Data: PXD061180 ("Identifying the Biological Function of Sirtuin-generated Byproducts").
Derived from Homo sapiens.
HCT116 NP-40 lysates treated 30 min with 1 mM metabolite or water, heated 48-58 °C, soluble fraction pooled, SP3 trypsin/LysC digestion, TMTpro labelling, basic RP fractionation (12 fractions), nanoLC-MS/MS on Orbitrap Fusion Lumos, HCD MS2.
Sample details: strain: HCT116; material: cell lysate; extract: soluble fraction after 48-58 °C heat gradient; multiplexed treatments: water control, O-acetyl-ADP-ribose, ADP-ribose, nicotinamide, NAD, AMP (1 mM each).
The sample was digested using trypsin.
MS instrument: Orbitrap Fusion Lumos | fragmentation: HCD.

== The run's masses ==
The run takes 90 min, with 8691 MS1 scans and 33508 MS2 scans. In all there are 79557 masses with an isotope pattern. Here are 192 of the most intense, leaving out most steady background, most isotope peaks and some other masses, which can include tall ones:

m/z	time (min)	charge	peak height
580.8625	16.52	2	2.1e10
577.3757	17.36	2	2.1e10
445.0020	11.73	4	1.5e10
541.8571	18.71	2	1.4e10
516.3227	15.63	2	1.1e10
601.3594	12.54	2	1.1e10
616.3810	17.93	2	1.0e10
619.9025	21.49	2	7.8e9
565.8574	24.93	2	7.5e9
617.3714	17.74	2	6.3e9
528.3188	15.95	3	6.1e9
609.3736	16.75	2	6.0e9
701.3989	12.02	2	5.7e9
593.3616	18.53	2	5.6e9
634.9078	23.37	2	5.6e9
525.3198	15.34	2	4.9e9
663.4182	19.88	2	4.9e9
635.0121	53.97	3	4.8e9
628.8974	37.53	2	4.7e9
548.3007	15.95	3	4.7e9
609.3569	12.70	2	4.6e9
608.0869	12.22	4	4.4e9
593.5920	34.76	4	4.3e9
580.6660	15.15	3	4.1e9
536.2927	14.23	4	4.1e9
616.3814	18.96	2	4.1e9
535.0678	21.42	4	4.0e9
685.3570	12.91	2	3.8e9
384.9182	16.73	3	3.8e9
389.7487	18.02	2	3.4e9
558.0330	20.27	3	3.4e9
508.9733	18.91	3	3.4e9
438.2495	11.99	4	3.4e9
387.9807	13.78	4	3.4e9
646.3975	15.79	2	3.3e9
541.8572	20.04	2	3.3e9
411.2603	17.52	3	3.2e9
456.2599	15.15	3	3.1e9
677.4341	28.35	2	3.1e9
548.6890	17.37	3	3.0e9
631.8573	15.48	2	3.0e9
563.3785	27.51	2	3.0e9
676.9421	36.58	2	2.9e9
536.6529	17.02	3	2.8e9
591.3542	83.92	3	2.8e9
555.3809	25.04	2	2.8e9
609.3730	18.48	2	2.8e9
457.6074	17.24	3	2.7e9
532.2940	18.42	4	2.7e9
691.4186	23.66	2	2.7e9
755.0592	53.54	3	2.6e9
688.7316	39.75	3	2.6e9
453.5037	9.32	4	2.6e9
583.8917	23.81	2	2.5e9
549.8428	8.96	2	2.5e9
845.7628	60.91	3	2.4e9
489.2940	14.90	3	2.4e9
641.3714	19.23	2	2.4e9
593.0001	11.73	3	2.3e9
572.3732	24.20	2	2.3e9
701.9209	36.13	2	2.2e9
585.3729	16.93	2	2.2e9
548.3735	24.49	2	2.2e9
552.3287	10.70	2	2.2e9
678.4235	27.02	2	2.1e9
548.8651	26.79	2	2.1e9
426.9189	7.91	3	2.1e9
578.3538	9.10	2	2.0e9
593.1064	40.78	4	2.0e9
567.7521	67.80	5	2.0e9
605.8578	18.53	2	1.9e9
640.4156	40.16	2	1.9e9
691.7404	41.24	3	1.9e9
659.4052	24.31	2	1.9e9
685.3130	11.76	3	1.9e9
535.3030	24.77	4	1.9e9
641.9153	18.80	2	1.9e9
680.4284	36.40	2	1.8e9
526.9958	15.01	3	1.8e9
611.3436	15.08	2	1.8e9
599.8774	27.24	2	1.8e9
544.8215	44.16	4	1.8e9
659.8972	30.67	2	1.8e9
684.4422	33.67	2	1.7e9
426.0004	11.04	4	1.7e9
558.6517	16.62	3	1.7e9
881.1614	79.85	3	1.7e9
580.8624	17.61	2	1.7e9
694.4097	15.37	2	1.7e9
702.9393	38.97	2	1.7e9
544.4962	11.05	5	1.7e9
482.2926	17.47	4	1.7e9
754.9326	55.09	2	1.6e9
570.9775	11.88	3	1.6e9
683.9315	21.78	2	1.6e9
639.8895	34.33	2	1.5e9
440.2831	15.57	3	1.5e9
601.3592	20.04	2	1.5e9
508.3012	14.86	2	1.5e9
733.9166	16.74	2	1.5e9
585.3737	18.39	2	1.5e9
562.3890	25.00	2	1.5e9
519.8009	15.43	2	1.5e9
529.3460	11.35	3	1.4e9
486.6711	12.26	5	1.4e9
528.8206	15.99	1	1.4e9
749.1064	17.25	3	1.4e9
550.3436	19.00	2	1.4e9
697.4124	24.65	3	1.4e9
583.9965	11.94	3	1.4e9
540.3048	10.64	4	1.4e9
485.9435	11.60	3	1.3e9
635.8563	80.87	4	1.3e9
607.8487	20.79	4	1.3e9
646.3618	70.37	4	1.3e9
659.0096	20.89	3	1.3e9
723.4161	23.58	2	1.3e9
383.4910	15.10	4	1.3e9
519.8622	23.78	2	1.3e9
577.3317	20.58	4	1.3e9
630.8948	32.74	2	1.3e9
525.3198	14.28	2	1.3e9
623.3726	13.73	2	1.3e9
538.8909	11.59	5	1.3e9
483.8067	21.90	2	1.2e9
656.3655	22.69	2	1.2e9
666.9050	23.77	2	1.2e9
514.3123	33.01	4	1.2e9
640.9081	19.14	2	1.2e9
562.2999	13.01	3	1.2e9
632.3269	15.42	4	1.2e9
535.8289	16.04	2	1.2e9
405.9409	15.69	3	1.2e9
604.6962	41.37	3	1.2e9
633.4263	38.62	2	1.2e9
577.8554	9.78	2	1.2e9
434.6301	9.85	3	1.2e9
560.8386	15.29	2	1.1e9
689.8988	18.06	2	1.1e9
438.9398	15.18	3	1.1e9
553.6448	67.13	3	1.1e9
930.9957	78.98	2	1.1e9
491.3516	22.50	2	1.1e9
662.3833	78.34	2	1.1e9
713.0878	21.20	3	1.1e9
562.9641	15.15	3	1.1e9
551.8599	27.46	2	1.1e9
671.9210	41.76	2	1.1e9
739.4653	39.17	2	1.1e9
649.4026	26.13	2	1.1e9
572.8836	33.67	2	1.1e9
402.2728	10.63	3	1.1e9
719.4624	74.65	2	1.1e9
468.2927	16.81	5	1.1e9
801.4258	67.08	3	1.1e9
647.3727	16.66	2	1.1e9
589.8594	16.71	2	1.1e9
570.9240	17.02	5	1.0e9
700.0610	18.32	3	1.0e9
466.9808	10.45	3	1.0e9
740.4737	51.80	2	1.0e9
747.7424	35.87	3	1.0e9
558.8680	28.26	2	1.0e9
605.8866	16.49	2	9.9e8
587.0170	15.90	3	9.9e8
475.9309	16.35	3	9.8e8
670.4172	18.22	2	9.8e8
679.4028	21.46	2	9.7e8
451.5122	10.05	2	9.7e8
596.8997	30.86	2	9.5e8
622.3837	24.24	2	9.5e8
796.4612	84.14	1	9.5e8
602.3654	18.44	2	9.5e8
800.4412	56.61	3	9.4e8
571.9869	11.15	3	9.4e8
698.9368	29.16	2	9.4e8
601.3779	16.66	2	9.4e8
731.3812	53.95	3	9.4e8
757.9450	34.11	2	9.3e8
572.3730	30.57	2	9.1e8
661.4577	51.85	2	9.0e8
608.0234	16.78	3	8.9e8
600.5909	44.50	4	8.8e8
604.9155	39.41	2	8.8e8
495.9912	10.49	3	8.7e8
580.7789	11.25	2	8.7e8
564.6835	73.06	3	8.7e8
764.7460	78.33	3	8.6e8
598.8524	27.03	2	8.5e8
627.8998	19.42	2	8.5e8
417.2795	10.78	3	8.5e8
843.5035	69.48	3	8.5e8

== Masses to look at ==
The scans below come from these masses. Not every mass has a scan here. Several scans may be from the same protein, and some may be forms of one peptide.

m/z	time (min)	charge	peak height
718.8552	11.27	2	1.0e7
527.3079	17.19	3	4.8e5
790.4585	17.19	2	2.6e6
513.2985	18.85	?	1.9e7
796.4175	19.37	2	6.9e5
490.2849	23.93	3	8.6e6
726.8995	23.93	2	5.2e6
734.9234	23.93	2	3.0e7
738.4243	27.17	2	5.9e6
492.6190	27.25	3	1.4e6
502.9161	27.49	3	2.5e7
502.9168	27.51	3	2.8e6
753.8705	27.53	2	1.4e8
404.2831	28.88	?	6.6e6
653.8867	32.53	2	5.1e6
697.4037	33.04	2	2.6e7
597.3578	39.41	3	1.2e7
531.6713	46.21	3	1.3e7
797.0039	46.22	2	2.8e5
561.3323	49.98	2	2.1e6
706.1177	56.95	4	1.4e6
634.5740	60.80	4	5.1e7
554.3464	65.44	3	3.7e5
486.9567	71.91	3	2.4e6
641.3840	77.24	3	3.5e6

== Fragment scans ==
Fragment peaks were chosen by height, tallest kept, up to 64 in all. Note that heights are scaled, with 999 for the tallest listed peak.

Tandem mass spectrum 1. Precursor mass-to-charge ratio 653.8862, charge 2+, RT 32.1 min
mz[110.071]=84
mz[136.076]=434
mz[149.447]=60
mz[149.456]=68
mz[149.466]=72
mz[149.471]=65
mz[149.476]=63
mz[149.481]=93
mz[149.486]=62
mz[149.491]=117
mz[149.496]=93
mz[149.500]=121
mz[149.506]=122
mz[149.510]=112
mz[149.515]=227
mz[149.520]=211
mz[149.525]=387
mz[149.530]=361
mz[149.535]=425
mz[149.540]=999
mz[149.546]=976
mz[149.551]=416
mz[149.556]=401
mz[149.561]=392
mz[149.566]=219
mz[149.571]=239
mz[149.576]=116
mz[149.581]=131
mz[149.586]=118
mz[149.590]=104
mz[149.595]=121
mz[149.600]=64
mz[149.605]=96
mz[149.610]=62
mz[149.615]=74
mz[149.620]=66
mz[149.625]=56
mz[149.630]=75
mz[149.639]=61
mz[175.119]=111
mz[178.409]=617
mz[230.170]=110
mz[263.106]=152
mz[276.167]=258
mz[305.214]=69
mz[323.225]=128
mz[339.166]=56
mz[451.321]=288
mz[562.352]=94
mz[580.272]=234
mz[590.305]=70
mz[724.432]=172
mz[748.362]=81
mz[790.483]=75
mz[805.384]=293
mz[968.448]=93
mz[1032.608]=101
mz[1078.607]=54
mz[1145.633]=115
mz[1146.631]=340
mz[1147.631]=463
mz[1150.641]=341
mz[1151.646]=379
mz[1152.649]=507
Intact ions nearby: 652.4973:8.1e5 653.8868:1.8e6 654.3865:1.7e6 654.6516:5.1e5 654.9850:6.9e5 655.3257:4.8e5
Peptide call: unassigned

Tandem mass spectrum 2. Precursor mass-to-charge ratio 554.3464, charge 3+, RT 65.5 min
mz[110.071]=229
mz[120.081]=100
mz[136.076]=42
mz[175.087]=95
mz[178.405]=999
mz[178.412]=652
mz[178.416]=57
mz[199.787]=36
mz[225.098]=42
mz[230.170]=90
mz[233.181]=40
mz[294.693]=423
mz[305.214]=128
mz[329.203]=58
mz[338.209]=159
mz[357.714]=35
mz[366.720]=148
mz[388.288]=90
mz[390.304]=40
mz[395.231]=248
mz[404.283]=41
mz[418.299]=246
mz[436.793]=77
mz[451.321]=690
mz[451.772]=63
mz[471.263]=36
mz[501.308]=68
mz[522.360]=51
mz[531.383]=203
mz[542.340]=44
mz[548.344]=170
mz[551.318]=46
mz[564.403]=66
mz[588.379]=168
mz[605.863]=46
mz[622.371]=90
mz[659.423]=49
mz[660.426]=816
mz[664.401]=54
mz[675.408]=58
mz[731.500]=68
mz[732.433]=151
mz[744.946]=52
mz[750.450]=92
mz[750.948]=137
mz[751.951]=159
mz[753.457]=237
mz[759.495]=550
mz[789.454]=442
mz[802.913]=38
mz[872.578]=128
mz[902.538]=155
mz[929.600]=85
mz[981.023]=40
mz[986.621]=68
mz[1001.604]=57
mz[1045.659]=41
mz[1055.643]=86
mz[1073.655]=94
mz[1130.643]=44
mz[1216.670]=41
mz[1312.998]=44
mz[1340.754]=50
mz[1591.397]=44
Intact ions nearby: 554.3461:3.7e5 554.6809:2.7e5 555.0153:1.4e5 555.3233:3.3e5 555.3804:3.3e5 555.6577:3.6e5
Peptide call: [+304.2071]-LLEVLGGSHK[+304.2071]
P(correct): 0.99
Runners-up: -
Peak assignments:
- 451.321: y1
- 588.379: y2
- 294.693: y2++
- 675.408: y3
- 338.209: y3++
- 732.433: y4
- 366.720: y4++
- 789.454: y5
- 395.231: y5++
- 902.538: y6
- 451.772: y6++
- 1001.604: y7
- 501.308: y7++
- 1130.643: y8
- 622.371: y9++
- 418.299: b1
- 531.383: b2
- 660.426: b3
- 759.495: b4
- 872.578: b5
- 929.600: b6
- 986.621: b7
- 1073.655: b8
- 605.863: b9++
- 329.203: y3-H2O++
- 357.714: y4-H2O++
- 1055.643: b8-H2O
- 390.304: a1
- 731.500: a4
- 1045.659: a8
- 548.344: prec-H2O+++
- 225.098: internal-SH
- 110.071: imm H
- 305.214: whole tag

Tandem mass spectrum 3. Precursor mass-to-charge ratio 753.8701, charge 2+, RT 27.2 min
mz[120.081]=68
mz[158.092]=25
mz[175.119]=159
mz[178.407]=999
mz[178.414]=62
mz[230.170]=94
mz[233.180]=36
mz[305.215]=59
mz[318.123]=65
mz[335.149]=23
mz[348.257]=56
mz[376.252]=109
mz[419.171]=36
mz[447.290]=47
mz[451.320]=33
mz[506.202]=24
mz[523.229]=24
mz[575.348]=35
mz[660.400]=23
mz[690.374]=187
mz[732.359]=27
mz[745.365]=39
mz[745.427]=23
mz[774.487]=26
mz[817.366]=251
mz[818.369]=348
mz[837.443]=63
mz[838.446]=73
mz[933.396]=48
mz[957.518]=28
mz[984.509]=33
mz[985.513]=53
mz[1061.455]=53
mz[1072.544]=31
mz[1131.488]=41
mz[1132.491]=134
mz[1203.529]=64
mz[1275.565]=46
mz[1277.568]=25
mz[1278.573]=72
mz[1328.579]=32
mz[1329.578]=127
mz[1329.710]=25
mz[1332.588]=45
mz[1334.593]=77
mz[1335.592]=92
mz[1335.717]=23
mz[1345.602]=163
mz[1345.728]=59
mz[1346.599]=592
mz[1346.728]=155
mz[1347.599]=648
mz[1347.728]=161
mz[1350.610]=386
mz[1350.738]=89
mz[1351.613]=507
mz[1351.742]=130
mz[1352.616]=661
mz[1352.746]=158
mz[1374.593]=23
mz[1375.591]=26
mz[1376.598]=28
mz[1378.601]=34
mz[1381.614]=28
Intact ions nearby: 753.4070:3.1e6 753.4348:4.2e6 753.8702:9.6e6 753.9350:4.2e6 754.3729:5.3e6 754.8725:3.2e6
Peptide call: [+304.2071]-AAQDFFSTC[+57.0215]R
P(correct): 0.99
Runners-up: -
Peak assignments:
- 175.119: y1
- 335.149: y2
- 523.229: y4
- 817.366: y6
- 1131.488: y9
- 376.252: b1
- 447.290: b2
- 575.348: b3
- 690.374: b4
- 837.443: b5
- 984.509: b6
- 158.092: y1-NH3
- 318.123: y2-NH3
- 419.171: y3-NH3
- 506.202: y4-NH3
- 348.257: a1
- 120.081: imm F
- 305.215: whole tag

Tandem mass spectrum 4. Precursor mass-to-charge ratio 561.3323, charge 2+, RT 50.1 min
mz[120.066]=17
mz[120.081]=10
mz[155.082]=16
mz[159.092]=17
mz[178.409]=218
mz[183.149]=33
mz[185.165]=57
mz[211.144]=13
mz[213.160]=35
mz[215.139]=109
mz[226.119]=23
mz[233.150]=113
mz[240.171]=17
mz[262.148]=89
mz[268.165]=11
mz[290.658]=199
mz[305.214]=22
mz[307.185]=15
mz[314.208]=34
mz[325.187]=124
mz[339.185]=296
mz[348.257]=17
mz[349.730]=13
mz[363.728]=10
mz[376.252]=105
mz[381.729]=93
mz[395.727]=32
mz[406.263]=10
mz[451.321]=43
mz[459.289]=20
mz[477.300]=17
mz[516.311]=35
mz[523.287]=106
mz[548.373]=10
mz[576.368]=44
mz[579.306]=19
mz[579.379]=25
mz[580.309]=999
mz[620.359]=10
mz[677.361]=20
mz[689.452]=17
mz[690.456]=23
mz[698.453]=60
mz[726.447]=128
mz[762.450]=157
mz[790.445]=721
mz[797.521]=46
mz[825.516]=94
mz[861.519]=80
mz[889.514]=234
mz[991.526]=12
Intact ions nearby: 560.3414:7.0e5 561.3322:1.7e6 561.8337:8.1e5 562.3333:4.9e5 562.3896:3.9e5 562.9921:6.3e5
Peptide call: unknown

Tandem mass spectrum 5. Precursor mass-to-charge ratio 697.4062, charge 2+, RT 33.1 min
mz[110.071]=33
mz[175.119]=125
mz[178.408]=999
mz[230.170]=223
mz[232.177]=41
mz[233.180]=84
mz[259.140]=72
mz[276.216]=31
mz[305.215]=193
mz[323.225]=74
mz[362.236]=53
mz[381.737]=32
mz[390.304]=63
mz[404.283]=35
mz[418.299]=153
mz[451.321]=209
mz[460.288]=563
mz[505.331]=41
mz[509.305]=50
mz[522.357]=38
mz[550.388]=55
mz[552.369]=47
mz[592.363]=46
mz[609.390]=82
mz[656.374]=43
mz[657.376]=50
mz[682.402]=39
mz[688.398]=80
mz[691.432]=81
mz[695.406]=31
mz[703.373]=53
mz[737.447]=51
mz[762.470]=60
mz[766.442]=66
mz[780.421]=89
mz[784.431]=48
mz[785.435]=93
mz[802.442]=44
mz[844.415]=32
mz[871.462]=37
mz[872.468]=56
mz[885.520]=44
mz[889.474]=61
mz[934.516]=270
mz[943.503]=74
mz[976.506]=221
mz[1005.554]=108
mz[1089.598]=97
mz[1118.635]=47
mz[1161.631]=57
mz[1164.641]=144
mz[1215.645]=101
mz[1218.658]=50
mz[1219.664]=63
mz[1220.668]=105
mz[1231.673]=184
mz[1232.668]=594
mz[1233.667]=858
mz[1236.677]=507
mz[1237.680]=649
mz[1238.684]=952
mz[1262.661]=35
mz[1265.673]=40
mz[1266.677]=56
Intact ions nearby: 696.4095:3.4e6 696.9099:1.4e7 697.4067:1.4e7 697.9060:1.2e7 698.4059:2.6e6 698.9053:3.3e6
Peptide call: [+304.2071]-LSSVAGDALTR
P(correct): 0.90
Runners-up: -
Peak assignments:
- 175.119: y1
- 460.288: y4
- 703.373: y7
- 802.442: y8
- 889.474: y9
- 976.506: y10
- 418.299: b1
- 505.331: b2
- 592.363: b3
- 691.432: b4
- 762.470: b5
- 934.516: b7
- 1005.554: b8
- 1118.635: b9
- 259.140: y2-NH3
- 784.431: y8-H2O
- 871.462: y9-H2O
- 390.304: a1
- 688.398: prec-H2O++
- 305.215: whole tag

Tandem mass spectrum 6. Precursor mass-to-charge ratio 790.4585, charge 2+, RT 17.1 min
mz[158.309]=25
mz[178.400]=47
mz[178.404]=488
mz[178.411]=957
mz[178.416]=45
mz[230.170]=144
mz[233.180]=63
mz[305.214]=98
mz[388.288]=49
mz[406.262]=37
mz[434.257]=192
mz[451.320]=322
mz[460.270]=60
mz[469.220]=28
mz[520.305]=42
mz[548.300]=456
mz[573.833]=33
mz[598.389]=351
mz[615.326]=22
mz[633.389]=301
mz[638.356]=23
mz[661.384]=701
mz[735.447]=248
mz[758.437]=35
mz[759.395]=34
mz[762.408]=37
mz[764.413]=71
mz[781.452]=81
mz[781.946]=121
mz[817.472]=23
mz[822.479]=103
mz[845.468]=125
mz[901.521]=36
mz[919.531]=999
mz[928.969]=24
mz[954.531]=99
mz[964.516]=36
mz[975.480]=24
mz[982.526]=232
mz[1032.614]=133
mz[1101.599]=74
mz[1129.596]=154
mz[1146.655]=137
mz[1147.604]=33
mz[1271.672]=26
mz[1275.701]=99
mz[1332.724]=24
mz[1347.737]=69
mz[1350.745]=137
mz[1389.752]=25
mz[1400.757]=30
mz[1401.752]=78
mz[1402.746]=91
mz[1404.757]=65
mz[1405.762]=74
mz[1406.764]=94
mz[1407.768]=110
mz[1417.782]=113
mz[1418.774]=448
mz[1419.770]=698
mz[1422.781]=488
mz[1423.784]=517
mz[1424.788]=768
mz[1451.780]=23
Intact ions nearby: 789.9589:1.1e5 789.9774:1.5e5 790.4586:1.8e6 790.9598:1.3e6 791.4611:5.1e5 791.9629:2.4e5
Peptide call: [+304.2071]-ENLPSHFK[+304.2071]
P(correct): 0.99
Runners-up: -
Peak assignments:
- 451.320: y1
- 598.389: y2
- 735.447: y3
- 822.479: y4
- 919.531: y5
- 460.270: y5++
- 1032.614: y6
- 1146.655: y7
- 573.833: y7++
- 434.257: b1
- 548.300: b2
- 661.384: b3
- 758.437: b4
- 845.468: b5
- 982.526: b6
- 1129.596: b7
- 901.521: y5-H2O
- 964.516: b6-H2O
- 406.262: a1
- 520.305: a2
- 633.389: a3
- 817.472: a5
- 954.531: a6
- 1101.599: a7
- 781.452: prec-H2O++
- 781.946: prec-NH3++
- 469.220: internal-PSHF
- 305.214: whole tag

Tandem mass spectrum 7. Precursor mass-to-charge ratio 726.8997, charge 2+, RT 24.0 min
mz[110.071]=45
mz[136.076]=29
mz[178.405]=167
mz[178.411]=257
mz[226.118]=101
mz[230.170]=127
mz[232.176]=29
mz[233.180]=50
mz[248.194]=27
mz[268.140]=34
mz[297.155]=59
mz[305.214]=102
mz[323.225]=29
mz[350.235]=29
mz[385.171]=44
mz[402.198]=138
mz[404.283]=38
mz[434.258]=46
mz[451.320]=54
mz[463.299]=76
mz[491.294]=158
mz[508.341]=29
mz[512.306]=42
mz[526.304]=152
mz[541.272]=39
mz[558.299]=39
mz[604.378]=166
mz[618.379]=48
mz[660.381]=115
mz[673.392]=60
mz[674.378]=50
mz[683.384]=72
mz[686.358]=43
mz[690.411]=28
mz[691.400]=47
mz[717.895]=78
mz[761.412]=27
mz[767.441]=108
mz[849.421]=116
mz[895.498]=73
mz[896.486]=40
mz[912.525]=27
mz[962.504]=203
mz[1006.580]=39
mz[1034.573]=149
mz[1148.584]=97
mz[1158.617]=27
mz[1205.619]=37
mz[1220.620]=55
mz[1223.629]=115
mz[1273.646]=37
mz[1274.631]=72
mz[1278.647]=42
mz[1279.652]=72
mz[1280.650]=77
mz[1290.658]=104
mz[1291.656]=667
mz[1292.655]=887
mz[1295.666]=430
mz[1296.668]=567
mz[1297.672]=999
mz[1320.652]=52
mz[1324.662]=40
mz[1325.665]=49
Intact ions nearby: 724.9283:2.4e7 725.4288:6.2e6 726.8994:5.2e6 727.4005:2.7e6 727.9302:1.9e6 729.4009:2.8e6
Peptide call: [+304.2071]-WLYQRPQAS
P(correct): 0.99
Runners-up: -
Peak assignments:
- 402.198: y4
- 558.299: y5
- 686.358: y6
- 849.421: y7
- 962.504: y8
- 491.294: b1
- 604.378: b2
- 767.441: b3
- 895.498: b4
- 526.304: b5++
- 674.378: b8++
- 385.171: y4-NH3
- 541.272: y5-NH3
- 1034.573: b5-NH3
- 463.299: a1
- 717.895: prec-H2O++
- 297.155: internal-PQA
- 136.076: imm Y
- 305.214: whole tag

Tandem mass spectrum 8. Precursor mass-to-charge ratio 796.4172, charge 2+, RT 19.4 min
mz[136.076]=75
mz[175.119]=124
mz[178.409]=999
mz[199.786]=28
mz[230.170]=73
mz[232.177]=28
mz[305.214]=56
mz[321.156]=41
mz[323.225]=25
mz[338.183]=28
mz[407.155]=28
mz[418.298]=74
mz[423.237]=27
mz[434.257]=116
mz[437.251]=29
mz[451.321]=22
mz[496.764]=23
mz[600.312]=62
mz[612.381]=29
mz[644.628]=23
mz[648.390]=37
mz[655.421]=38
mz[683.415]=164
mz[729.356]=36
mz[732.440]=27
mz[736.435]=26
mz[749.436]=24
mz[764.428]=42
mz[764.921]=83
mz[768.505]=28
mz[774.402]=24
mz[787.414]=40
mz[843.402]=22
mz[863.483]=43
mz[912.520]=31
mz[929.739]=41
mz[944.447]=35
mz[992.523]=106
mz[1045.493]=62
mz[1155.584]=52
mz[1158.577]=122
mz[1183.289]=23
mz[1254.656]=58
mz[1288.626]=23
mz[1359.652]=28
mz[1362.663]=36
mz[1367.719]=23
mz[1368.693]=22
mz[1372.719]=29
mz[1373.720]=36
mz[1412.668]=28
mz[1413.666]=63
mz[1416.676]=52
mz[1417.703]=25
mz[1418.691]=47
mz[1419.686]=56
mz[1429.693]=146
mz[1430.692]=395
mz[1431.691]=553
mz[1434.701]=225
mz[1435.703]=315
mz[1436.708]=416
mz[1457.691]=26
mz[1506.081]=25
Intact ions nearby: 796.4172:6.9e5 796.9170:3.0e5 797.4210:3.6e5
Peptide call: [+304.2071]-ELTTNEYVYR
P(correct): 0.99
Runners-up: -
Peak assignments:
- 175.119: y1
- 338.183: y2
- 437.251: y3
- 600.312: y4
- 729.356: y5
- 843.402: y6
- 944.447: y7
- 1045.493: y8
- 1158.577: y9
- 434.257: b1
- 648.390: b3
- 749.436: b4
- 863.483: b5
- 992.523: b6
- 1155.584: b7
- 1254.656: b8
- 321.156: y2-NH3
- 787.414: prec-H2O++
- 407.155: internal-NEY
- 136.076: imm Y
- 305.214: whole tag

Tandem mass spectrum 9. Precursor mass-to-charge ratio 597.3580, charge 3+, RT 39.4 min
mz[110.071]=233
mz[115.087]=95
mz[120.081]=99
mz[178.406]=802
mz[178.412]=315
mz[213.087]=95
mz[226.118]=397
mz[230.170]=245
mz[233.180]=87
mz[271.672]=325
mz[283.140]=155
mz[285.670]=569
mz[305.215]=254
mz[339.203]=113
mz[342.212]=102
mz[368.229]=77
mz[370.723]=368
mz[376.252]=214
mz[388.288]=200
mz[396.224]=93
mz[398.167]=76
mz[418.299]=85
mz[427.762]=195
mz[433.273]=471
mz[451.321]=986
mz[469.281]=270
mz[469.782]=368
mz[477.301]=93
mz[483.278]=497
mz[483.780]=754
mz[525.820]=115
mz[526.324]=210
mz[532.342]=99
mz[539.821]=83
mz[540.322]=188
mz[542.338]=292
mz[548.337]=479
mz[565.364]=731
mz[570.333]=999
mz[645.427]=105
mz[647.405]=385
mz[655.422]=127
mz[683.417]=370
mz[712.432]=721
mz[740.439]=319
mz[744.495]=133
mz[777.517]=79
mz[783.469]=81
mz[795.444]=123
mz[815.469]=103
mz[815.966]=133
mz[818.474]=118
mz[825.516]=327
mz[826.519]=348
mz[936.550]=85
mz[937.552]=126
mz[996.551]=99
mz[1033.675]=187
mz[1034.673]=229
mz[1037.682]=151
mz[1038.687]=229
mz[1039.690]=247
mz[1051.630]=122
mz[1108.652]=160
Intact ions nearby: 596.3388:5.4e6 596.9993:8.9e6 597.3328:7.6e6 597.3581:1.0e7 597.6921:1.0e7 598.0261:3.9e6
Peptide call: [+304.2071]-AGHLGPQLFNK[+304.2071]
P(correct): 0.99
Runners-up: -
Peak assignments:
- 451.321: y1
- 565.364: y2
- 712.432: y3
- 825.516: y4
- 525.820: y6++
- 376.252: b1
- 433.273: b2
- 570.333: b3
- 285.670: b3++
- 683.417: b4
- 342.212: b4++
- 740.439: b5
- 370.723: b5++
- 483.278: b7++
- 539.821: b8++
- 548.337: y2-NH3
- 936.550: y5-NH3
- 542.338: a3
- 655.422: a4
- 226.118: internal-PQ
- 283.140: internal-GPQ
- 339.203: internal-PQL
- 396.224: internal-LGPQ
- 110.071: imm H
- 120.081: imm F
- 305.215: whole tag
- 826.519: y4 isotope

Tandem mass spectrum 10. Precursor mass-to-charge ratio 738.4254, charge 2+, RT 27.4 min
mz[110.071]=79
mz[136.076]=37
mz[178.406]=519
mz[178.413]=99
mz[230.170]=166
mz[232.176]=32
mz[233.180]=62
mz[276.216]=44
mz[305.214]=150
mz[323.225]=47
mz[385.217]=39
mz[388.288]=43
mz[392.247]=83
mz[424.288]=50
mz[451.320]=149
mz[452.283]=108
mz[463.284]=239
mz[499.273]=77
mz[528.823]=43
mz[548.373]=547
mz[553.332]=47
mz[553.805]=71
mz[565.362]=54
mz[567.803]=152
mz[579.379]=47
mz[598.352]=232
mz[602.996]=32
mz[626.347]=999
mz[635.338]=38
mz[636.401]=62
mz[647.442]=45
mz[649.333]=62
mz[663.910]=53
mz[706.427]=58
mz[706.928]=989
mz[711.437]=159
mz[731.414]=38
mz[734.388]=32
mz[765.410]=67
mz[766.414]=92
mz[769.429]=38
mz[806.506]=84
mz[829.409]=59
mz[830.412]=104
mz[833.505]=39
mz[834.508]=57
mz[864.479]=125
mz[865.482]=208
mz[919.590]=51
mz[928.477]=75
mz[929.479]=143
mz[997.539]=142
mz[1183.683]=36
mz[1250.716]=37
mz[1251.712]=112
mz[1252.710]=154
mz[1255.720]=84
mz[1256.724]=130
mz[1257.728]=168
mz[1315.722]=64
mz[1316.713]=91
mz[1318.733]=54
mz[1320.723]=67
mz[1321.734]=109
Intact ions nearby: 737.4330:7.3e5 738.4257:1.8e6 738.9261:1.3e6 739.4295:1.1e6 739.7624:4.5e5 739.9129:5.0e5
Peptide call: [+304.2071]-FTM[+15.9949]EVPK[+304.2071]
P(correct): 0.90
Runners-up: -
Peak assignments:
- 451.320: y1
- 548.373: y2
- 647.442: y3
- 452.283: b1
- 553.332: b2
- 829.409: b4
- 928.477: b5
- 765.410: b4-CH4SO
- 864.479: b5-CH4SO
- 424.288: a1
- 706.427: prec-CH4SO++
- 305.214: whole tag

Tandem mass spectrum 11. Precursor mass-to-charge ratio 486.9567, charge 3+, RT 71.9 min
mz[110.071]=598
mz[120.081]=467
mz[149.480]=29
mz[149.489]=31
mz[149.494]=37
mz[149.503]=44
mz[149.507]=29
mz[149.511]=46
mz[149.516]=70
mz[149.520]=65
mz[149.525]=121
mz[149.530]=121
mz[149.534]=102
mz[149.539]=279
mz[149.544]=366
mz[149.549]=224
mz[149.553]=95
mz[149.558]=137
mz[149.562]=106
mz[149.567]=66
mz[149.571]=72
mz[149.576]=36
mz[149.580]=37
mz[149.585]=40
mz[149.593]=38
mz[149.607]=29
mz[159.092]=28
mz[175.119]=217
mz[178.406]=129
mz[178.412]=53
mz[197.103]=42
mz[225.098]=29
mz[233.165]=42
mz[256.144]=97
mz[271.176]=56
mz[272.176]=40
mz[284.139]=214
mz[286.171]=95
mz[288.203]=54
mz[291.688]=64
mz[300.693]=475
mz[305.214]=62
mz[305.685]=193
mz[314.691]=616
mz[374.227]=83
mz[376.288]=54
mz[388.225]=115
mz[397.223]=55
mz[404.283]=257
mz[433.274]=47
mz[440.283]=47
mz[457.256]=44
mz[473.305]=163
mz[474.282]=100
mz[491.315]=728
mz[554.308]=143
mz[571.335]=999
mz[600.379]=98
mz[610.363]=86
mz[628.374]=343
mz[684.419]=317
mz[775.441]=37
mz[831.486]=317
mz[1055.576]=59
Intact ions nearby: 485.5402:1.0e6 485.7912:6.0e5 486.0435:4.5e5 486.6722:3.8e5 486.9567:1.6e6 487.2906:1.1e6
Peptide call: [+304.2071]-VSHFLPWIR
P(correct): 0.99
Runners-up: -
Peak assignments:
- 175.119: y1
- 288.203: y2
- 474.282: y3
- 571.335: y4
- 286.171: y4++
- 684.419: y5
- 831.486: y6
- 1055.576: y8
- 404.283: b1
- 491.315: b2
- 628.374: b3
- 314.691: b3++
- 775.441: b4
- 388.225: b4++
- 271.176: y2-NH3
- 457.256: y3-NH3
- 554.308: y4-NH3
- 473.305: b2-H2O
- 610.363: b3-H2O
- 305.685: b3-H2O++
- 376.288: a1
- 600.379: a3
- 197.103: internal-SH-CO
- 225.098: internal-SH
- 256.144: internal-PW-CO
- 284.139: internal-PW
- 397.223: internal-LPW
- 110.071: imm H
- 120.081: imm F
- 159.092: imm W
- 305.214: whole tag

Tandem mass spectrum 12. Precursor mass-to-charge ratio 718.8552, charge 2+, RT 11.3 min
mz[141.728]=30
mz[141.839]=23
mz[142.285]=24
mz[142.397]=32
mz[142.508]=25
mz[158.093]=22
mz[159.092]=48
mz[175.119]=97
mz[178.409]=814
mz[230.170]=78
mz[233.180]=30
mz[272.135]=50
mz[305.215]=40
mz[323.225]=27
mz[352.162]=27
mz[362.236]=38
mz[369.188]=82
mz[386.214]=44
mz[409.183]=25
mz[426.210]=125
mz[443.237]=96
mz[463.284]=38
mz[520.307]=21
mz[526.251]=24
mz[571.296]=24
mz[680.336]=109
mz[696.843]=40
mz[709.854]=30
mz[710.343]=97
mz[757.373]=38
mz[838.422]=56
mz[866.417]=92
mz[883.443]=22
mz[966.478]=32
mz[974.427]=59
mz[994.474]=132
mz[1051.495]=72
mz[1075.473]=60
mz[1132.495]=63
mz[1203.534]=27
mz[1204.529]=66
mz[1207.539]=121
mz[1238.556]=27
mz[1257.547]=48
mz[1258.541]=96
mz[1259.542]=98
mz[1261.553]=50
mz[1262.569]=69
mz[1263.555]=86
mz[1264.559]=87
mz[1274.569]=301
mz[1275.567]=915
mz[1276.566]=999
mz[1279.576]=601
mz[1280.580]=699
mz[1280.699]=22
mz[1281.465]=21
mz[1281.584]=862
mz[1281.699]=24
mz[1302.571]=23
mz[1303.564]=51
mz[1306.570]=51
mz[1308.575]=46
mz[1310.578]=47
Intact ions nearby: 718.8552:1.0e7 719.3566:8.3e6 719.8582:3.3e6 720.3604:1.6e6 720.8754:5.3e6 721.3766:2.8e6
Peptide call: [+304.2071]-GTGC[+57.0215]WQGPNR
P(correct): 0.99
Runners-up: -
Peak assignments:
- 175.119: y1
- 386.214: y3
- 443.237: y4
- 571.296: y5
- 757.373: y6
- 974.427: y8
- 1075.473: y9
- 362.236: b1
- 463.284: b2
- 520.307: b3
- 680.336: b4
- 866.417: b5
- 994.474: b6
- 1051.495: b7
- 158.093: y1-NH3
- 272.135: y2-NH3
- 369.188: y3-NH3
- 426.210: y4-NH3
- 838.422: a5
- 966.478: a6
- 709.854: prec-H2O++
- 710.343: prec-NH3++
- 159.092: imm W
- 305.215: whole tag

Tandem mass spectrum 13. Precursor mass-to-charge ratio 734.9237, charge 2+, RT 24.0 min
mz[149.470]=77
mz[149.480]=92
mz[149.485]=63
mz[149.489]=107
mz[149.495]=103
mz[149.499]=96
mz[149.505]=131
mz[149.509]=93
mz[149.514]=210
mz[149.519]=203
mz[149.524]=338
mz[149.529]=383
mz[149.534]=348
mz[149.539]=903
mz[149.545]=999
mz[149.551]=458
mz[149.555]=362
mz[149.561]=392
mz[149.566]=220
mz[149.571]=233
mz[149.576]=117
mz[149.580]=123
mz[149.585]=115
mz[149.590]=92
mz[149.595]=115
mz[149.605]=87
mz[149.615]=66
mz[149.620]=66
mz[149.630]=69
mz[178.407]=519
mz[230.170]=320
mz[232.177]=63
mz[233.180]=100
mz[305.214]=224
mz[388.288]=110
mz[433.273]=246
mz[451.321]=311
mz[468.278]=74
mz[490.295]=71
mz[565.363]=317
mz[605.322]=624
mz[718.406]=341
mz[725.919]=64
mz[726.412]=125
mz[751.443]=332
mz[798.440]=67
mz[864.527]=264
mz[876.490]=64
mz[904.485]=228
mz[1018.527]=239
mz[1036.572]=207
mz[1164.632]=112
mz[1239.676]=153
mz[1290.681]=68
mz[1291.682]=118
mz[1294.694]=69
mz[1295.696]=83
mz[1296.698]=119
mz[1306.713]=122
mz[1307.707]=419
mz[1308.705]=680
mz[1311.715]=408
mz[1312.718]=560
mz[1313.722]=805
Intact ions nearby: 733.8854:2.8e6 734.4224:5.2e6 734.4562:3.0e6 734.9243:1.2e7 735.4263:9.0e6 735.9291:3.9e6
Peptide call: [+304.2071]-QGDIWNK[+304.2071]
P(correct): 0.99
Runners-up: -
Peak assignments:
- 451.321: y1
- 565.363: y2
- 751.443: y3
- 864.527: y4
- 1036.572: y6
- 433.273: b1
- 490.295: b2
- 605.322: b3
- 718.406: b4
- 904.485: b5
- 1018.527: b6
- 876.490: a5
- 725.919: prec-H2O++
- 726.412: prec-NH3++
- 305.214: whole tag

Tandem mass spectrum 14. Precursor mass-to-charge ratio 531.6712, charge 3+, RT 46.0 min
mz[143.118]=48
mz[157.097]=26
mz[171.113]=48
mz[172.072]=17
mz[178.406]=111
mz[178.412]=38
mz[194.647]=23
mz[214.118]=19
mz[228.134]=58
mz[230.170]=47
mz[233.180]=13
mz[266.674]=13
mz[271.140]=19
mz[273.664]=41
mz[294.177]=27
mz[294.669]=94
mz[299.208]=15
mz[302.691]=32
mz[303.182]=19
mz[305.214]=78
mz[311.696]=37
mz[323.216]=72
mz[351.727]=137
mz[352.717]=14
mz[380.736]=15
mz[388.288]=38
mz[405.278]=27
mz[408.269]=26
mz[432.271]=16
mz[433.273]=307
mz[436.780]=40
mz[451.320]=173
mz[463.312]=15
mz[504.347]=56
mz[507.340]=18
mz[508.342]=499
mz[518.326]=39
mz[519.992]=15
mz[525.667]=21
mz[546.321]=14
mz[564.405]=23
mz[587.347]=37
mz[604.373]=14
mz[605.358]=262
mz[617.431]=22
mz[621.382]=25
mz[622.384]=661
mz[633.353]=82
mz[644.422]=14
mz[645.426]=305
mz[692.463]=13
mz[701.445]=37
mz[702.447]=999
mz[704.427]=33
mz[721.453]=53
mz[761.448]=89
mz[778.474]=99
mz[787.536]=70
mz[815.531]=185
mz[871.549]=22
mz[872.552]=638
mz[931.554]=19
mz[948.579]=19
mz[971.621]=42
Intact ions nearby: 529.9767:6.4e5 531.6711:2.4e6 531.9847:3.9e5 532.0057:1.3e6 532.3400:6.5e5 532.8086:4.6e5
Peptide call: [+304.2071]-QVLGLGVNGK[+304.2071]
P(correct): 0.99
Runners-up: -
Peak assignments:
- 451.320: y1
- 508.342: y2
- 622.384: y3
- 311.696: y3++
- 721.453: y4
- 778.474: y5
- 948.579: y7
- 433.273: b1
- 645.426: b3
- 702.447: b4
- 815.531: b5
- 872.552: b6
- 971.621: b7
- 604.373: y3-H2O
- 605.358: y3-NH3
- 303.182: y3-NH3++
- 704.427: y4-NH3
- 352.717: y4-NH3++
- 761.448: y5-NH3
- 931.554: y7-NH3
- 405.278: a1
- 504.347: a2
- 617.431: a3
- 787.536: a5
- 525.667: prec-H2O+++
- 143.118: internal-LG-CO
- 157.097: internal-GV
- 171.113: internal-LG
- 172.072: internal-NG
- 214.118: internal-VN
- 228.134: internal-GLG
- 271.140: internal-GVN
- 305.214: whole tag

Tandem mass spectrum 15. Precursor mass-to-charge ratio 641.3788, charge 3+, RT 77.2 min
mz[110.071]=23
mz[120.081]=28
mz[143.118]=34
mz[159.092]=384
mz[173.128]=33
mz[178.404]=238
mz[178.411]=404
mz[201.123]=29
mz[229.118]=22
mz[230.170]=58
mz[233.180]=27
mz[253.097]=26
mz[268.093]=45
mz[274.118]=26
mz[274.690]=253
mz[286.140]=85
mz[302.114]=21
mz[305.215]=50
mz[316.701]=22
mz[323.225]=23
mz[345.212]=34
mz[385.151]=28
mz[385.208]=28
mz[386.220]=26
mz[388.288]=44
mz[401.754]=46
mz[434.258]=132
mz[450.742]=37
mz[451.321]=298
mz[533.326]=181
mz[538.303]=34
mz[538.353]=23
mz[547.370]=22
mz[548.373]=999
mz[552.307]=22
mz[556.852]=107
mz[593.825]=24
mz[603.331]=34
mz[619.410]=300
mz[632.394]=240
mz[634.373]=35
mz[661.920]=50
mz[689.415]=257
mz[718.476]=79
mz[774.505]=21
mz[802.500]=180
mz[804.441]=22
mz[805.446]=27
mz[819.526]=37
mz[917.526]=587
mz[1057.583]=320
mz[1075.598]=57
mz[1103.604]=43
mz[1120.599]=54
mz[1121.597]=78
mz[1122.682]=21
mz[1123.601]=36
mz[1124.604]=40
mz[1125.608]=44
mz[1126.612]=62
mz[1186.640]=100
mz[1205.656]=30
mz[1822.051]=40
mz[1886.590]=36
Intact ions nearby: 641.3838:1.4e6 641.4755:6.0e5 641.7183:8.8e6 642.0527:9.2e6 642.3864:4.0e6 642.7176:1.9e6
Peptide call: [+304.2071]-EVVGLDWTVAPK[+304.2071]
P(correct): 0.99
Runners-up: -
Peak assignments:
- 451.321: y1
- 548.373: y2
- 274.690: y2++
- 619.410: y3
- 718.476: y4
- 819.526: y5
- 434.258: b1
- 533.326: b2
- 632.394: b3
- 689.415: b4
- 802.500: b5
- 917.526: b6
- 1103.604: b7
- 401.754: y5-NH3++
- 552.307: y7-NH3++
- 1186.640: b8-H2O
- 774.505: a5
- 173.128: internal-TV-CO
- 201.123: internal-TV
- 229.118: internal-LD
- 274.118: internal-DW-CO
- 286.140: internal-GLD
- 302.114: internal-DW
- 385.208: internal-VGLD
- 159.092: imm W
- 305.215: whole tag

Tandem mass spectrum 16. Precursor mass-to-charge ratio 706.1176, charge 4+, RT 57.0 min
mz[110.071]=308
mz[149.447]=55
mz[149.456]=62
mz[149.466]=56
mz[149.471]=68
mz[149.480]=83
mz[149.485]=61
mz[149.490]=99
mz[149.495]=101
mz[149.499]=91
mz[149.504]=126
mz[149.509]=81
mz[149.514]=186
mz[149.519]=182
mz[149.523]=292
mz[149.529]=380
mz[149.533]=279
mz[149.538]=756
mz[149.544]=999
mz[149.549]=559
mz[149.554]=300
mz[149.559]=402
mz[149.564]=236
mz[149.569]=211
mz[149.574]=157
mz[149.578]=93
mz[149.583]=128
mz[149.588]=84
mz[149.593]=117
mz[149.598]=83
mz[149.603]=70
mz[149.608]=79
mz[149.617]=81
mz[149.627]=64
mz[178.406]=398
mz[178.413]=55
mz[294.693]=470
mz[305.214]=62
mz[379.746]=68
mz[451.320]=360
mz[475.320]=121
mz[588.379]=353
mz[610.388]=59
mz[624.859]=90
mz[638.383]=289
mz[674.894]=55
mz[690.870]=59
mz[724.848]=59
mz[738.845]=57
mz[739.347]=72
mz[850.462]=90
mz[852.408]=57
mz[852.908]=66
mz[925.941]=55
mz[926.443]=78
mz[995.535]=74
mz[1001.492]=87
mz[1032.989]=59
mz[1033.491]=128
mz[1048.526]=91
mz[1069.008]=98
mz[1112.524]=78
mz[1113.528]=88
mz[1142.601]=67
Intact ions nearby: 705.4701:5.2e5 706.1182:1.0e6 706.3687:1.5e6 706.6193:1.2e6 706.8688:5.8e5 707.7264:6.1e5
Peptide call: [+304.2071]-GLYPDM[+15.9949]DPEHVGAFVDAVHK[+304.2071]
P(correct): 0.85
Runners-up: -
Peak assignments:
- 451.320: y1
- 588.379: y2
- 294.693: y2++
- 379.746: y4++
- 475.320: b2
- 638.383: b3
- 850.462: b5
- 1112.524: b7
- 1048.526: b7-CH4SO
- 610.388: a3
- 110.071: imm H
- 305.214: whole tag
- 1113.528: b7 isotope

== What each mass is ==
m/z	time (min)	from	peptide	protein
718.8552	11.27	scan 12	[+304.2071]-GTGC[+57.0215]WQGPNR	PRKCSH
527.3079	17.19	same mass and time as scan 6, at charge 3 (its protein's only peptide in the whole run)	[+304.2071]-ENLPSHFK[+304.2071]	PIP4K2C (rests on one peptide)
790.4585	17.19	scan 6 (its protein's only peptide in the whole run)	[+304.2071]-ENLPSHFK[+304.2071]	PIP4K2C (rests on one peptide)
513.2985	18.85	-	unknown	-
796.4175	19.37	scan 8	[+304.2071]-ELTTNEYVYR	PRKCSH
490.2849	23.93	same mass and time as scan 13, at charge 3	[+304.2071]-QGDIWNK[+304.2071]	GCN1
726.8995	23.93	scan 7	[+304.2071]-WLYQRPQAS	UROD
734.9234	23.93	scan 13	[+304.2071]-QGDIWNK[+304.2071]	GCN1
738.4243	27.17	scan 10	[+304.2071]-FTM[+15.9949]EVPK[+304.2071]	GCN1
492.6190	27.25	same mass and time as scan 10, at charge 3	[+304.2071]-FTM[+15.9949]EVPK[+304.2071]	GCN1
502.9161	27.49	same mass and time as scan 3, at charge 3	[+304.2071]-AAQDFFSTC[+57.0215]R	UROD
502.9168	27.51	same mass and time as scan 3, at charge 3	[+304.2071]-AAQDFFSTC[+57.0215]R	UROD
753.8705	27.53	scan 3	[+304.2071]-AAQDFFSTC[+57.0215]R	UROD
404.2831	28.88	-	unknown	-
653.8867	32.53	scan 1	unknown	-
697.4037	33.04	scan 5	[+304.2071]-LSSVAGDALTR	GCN1
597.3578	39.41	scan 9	[+304.2071]-AGHLGPQLFNK[+304.2071]	UROD
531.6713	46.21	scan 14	[+304.2071]-QVLGLGVNGK[+304.2071]	MAPKAPK3
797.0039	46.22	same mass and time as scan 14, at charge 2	[+304.2071]-QVLGLGVNGK[+304.2071]	MAPKAPK3
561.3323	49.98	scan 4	unknown	-
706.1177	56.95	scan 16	[+304.2071]-GLYPDM[+15.9949]DPEHVGAFVDAVHK[+304.2071]	UROD
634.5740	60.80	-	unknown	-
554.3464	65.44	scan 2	[+304.2071]-LLEVLGGSHK[+304.2071]	GCN1
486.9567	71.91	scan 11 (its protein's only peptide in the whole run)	[+304.2071]-VSHFLPWIR	PLAU (rests on one peptide)
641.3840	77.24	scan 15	[+304.2071]-EVVGLDWTVAPK[+304.2071]	UROD

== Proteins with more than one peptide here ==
- Scans 2, 5, 10 and 13: 4 peptides of Stalled ribosome sensor GCN1 (GCN1, Q92616). These scans cover residues 135-141, 150-159, 417-423 and 2097-2107 of its 2671 residues.
- Scans 3, 7, 9, 15 and 16: 5 peptides of Uroporphyrinogen decarboxylase (UROD, P06132). These scans cover residues 51-60, 180-188, 221-231, 278-289 and 340-359 of its 367 residues.
- Scans 8 and 12: 2 peptides of Glucosidase 2 subunit beta (PRKCSH, P14314). These scans cover residues 417-426 and 468-477 of its 528 residues.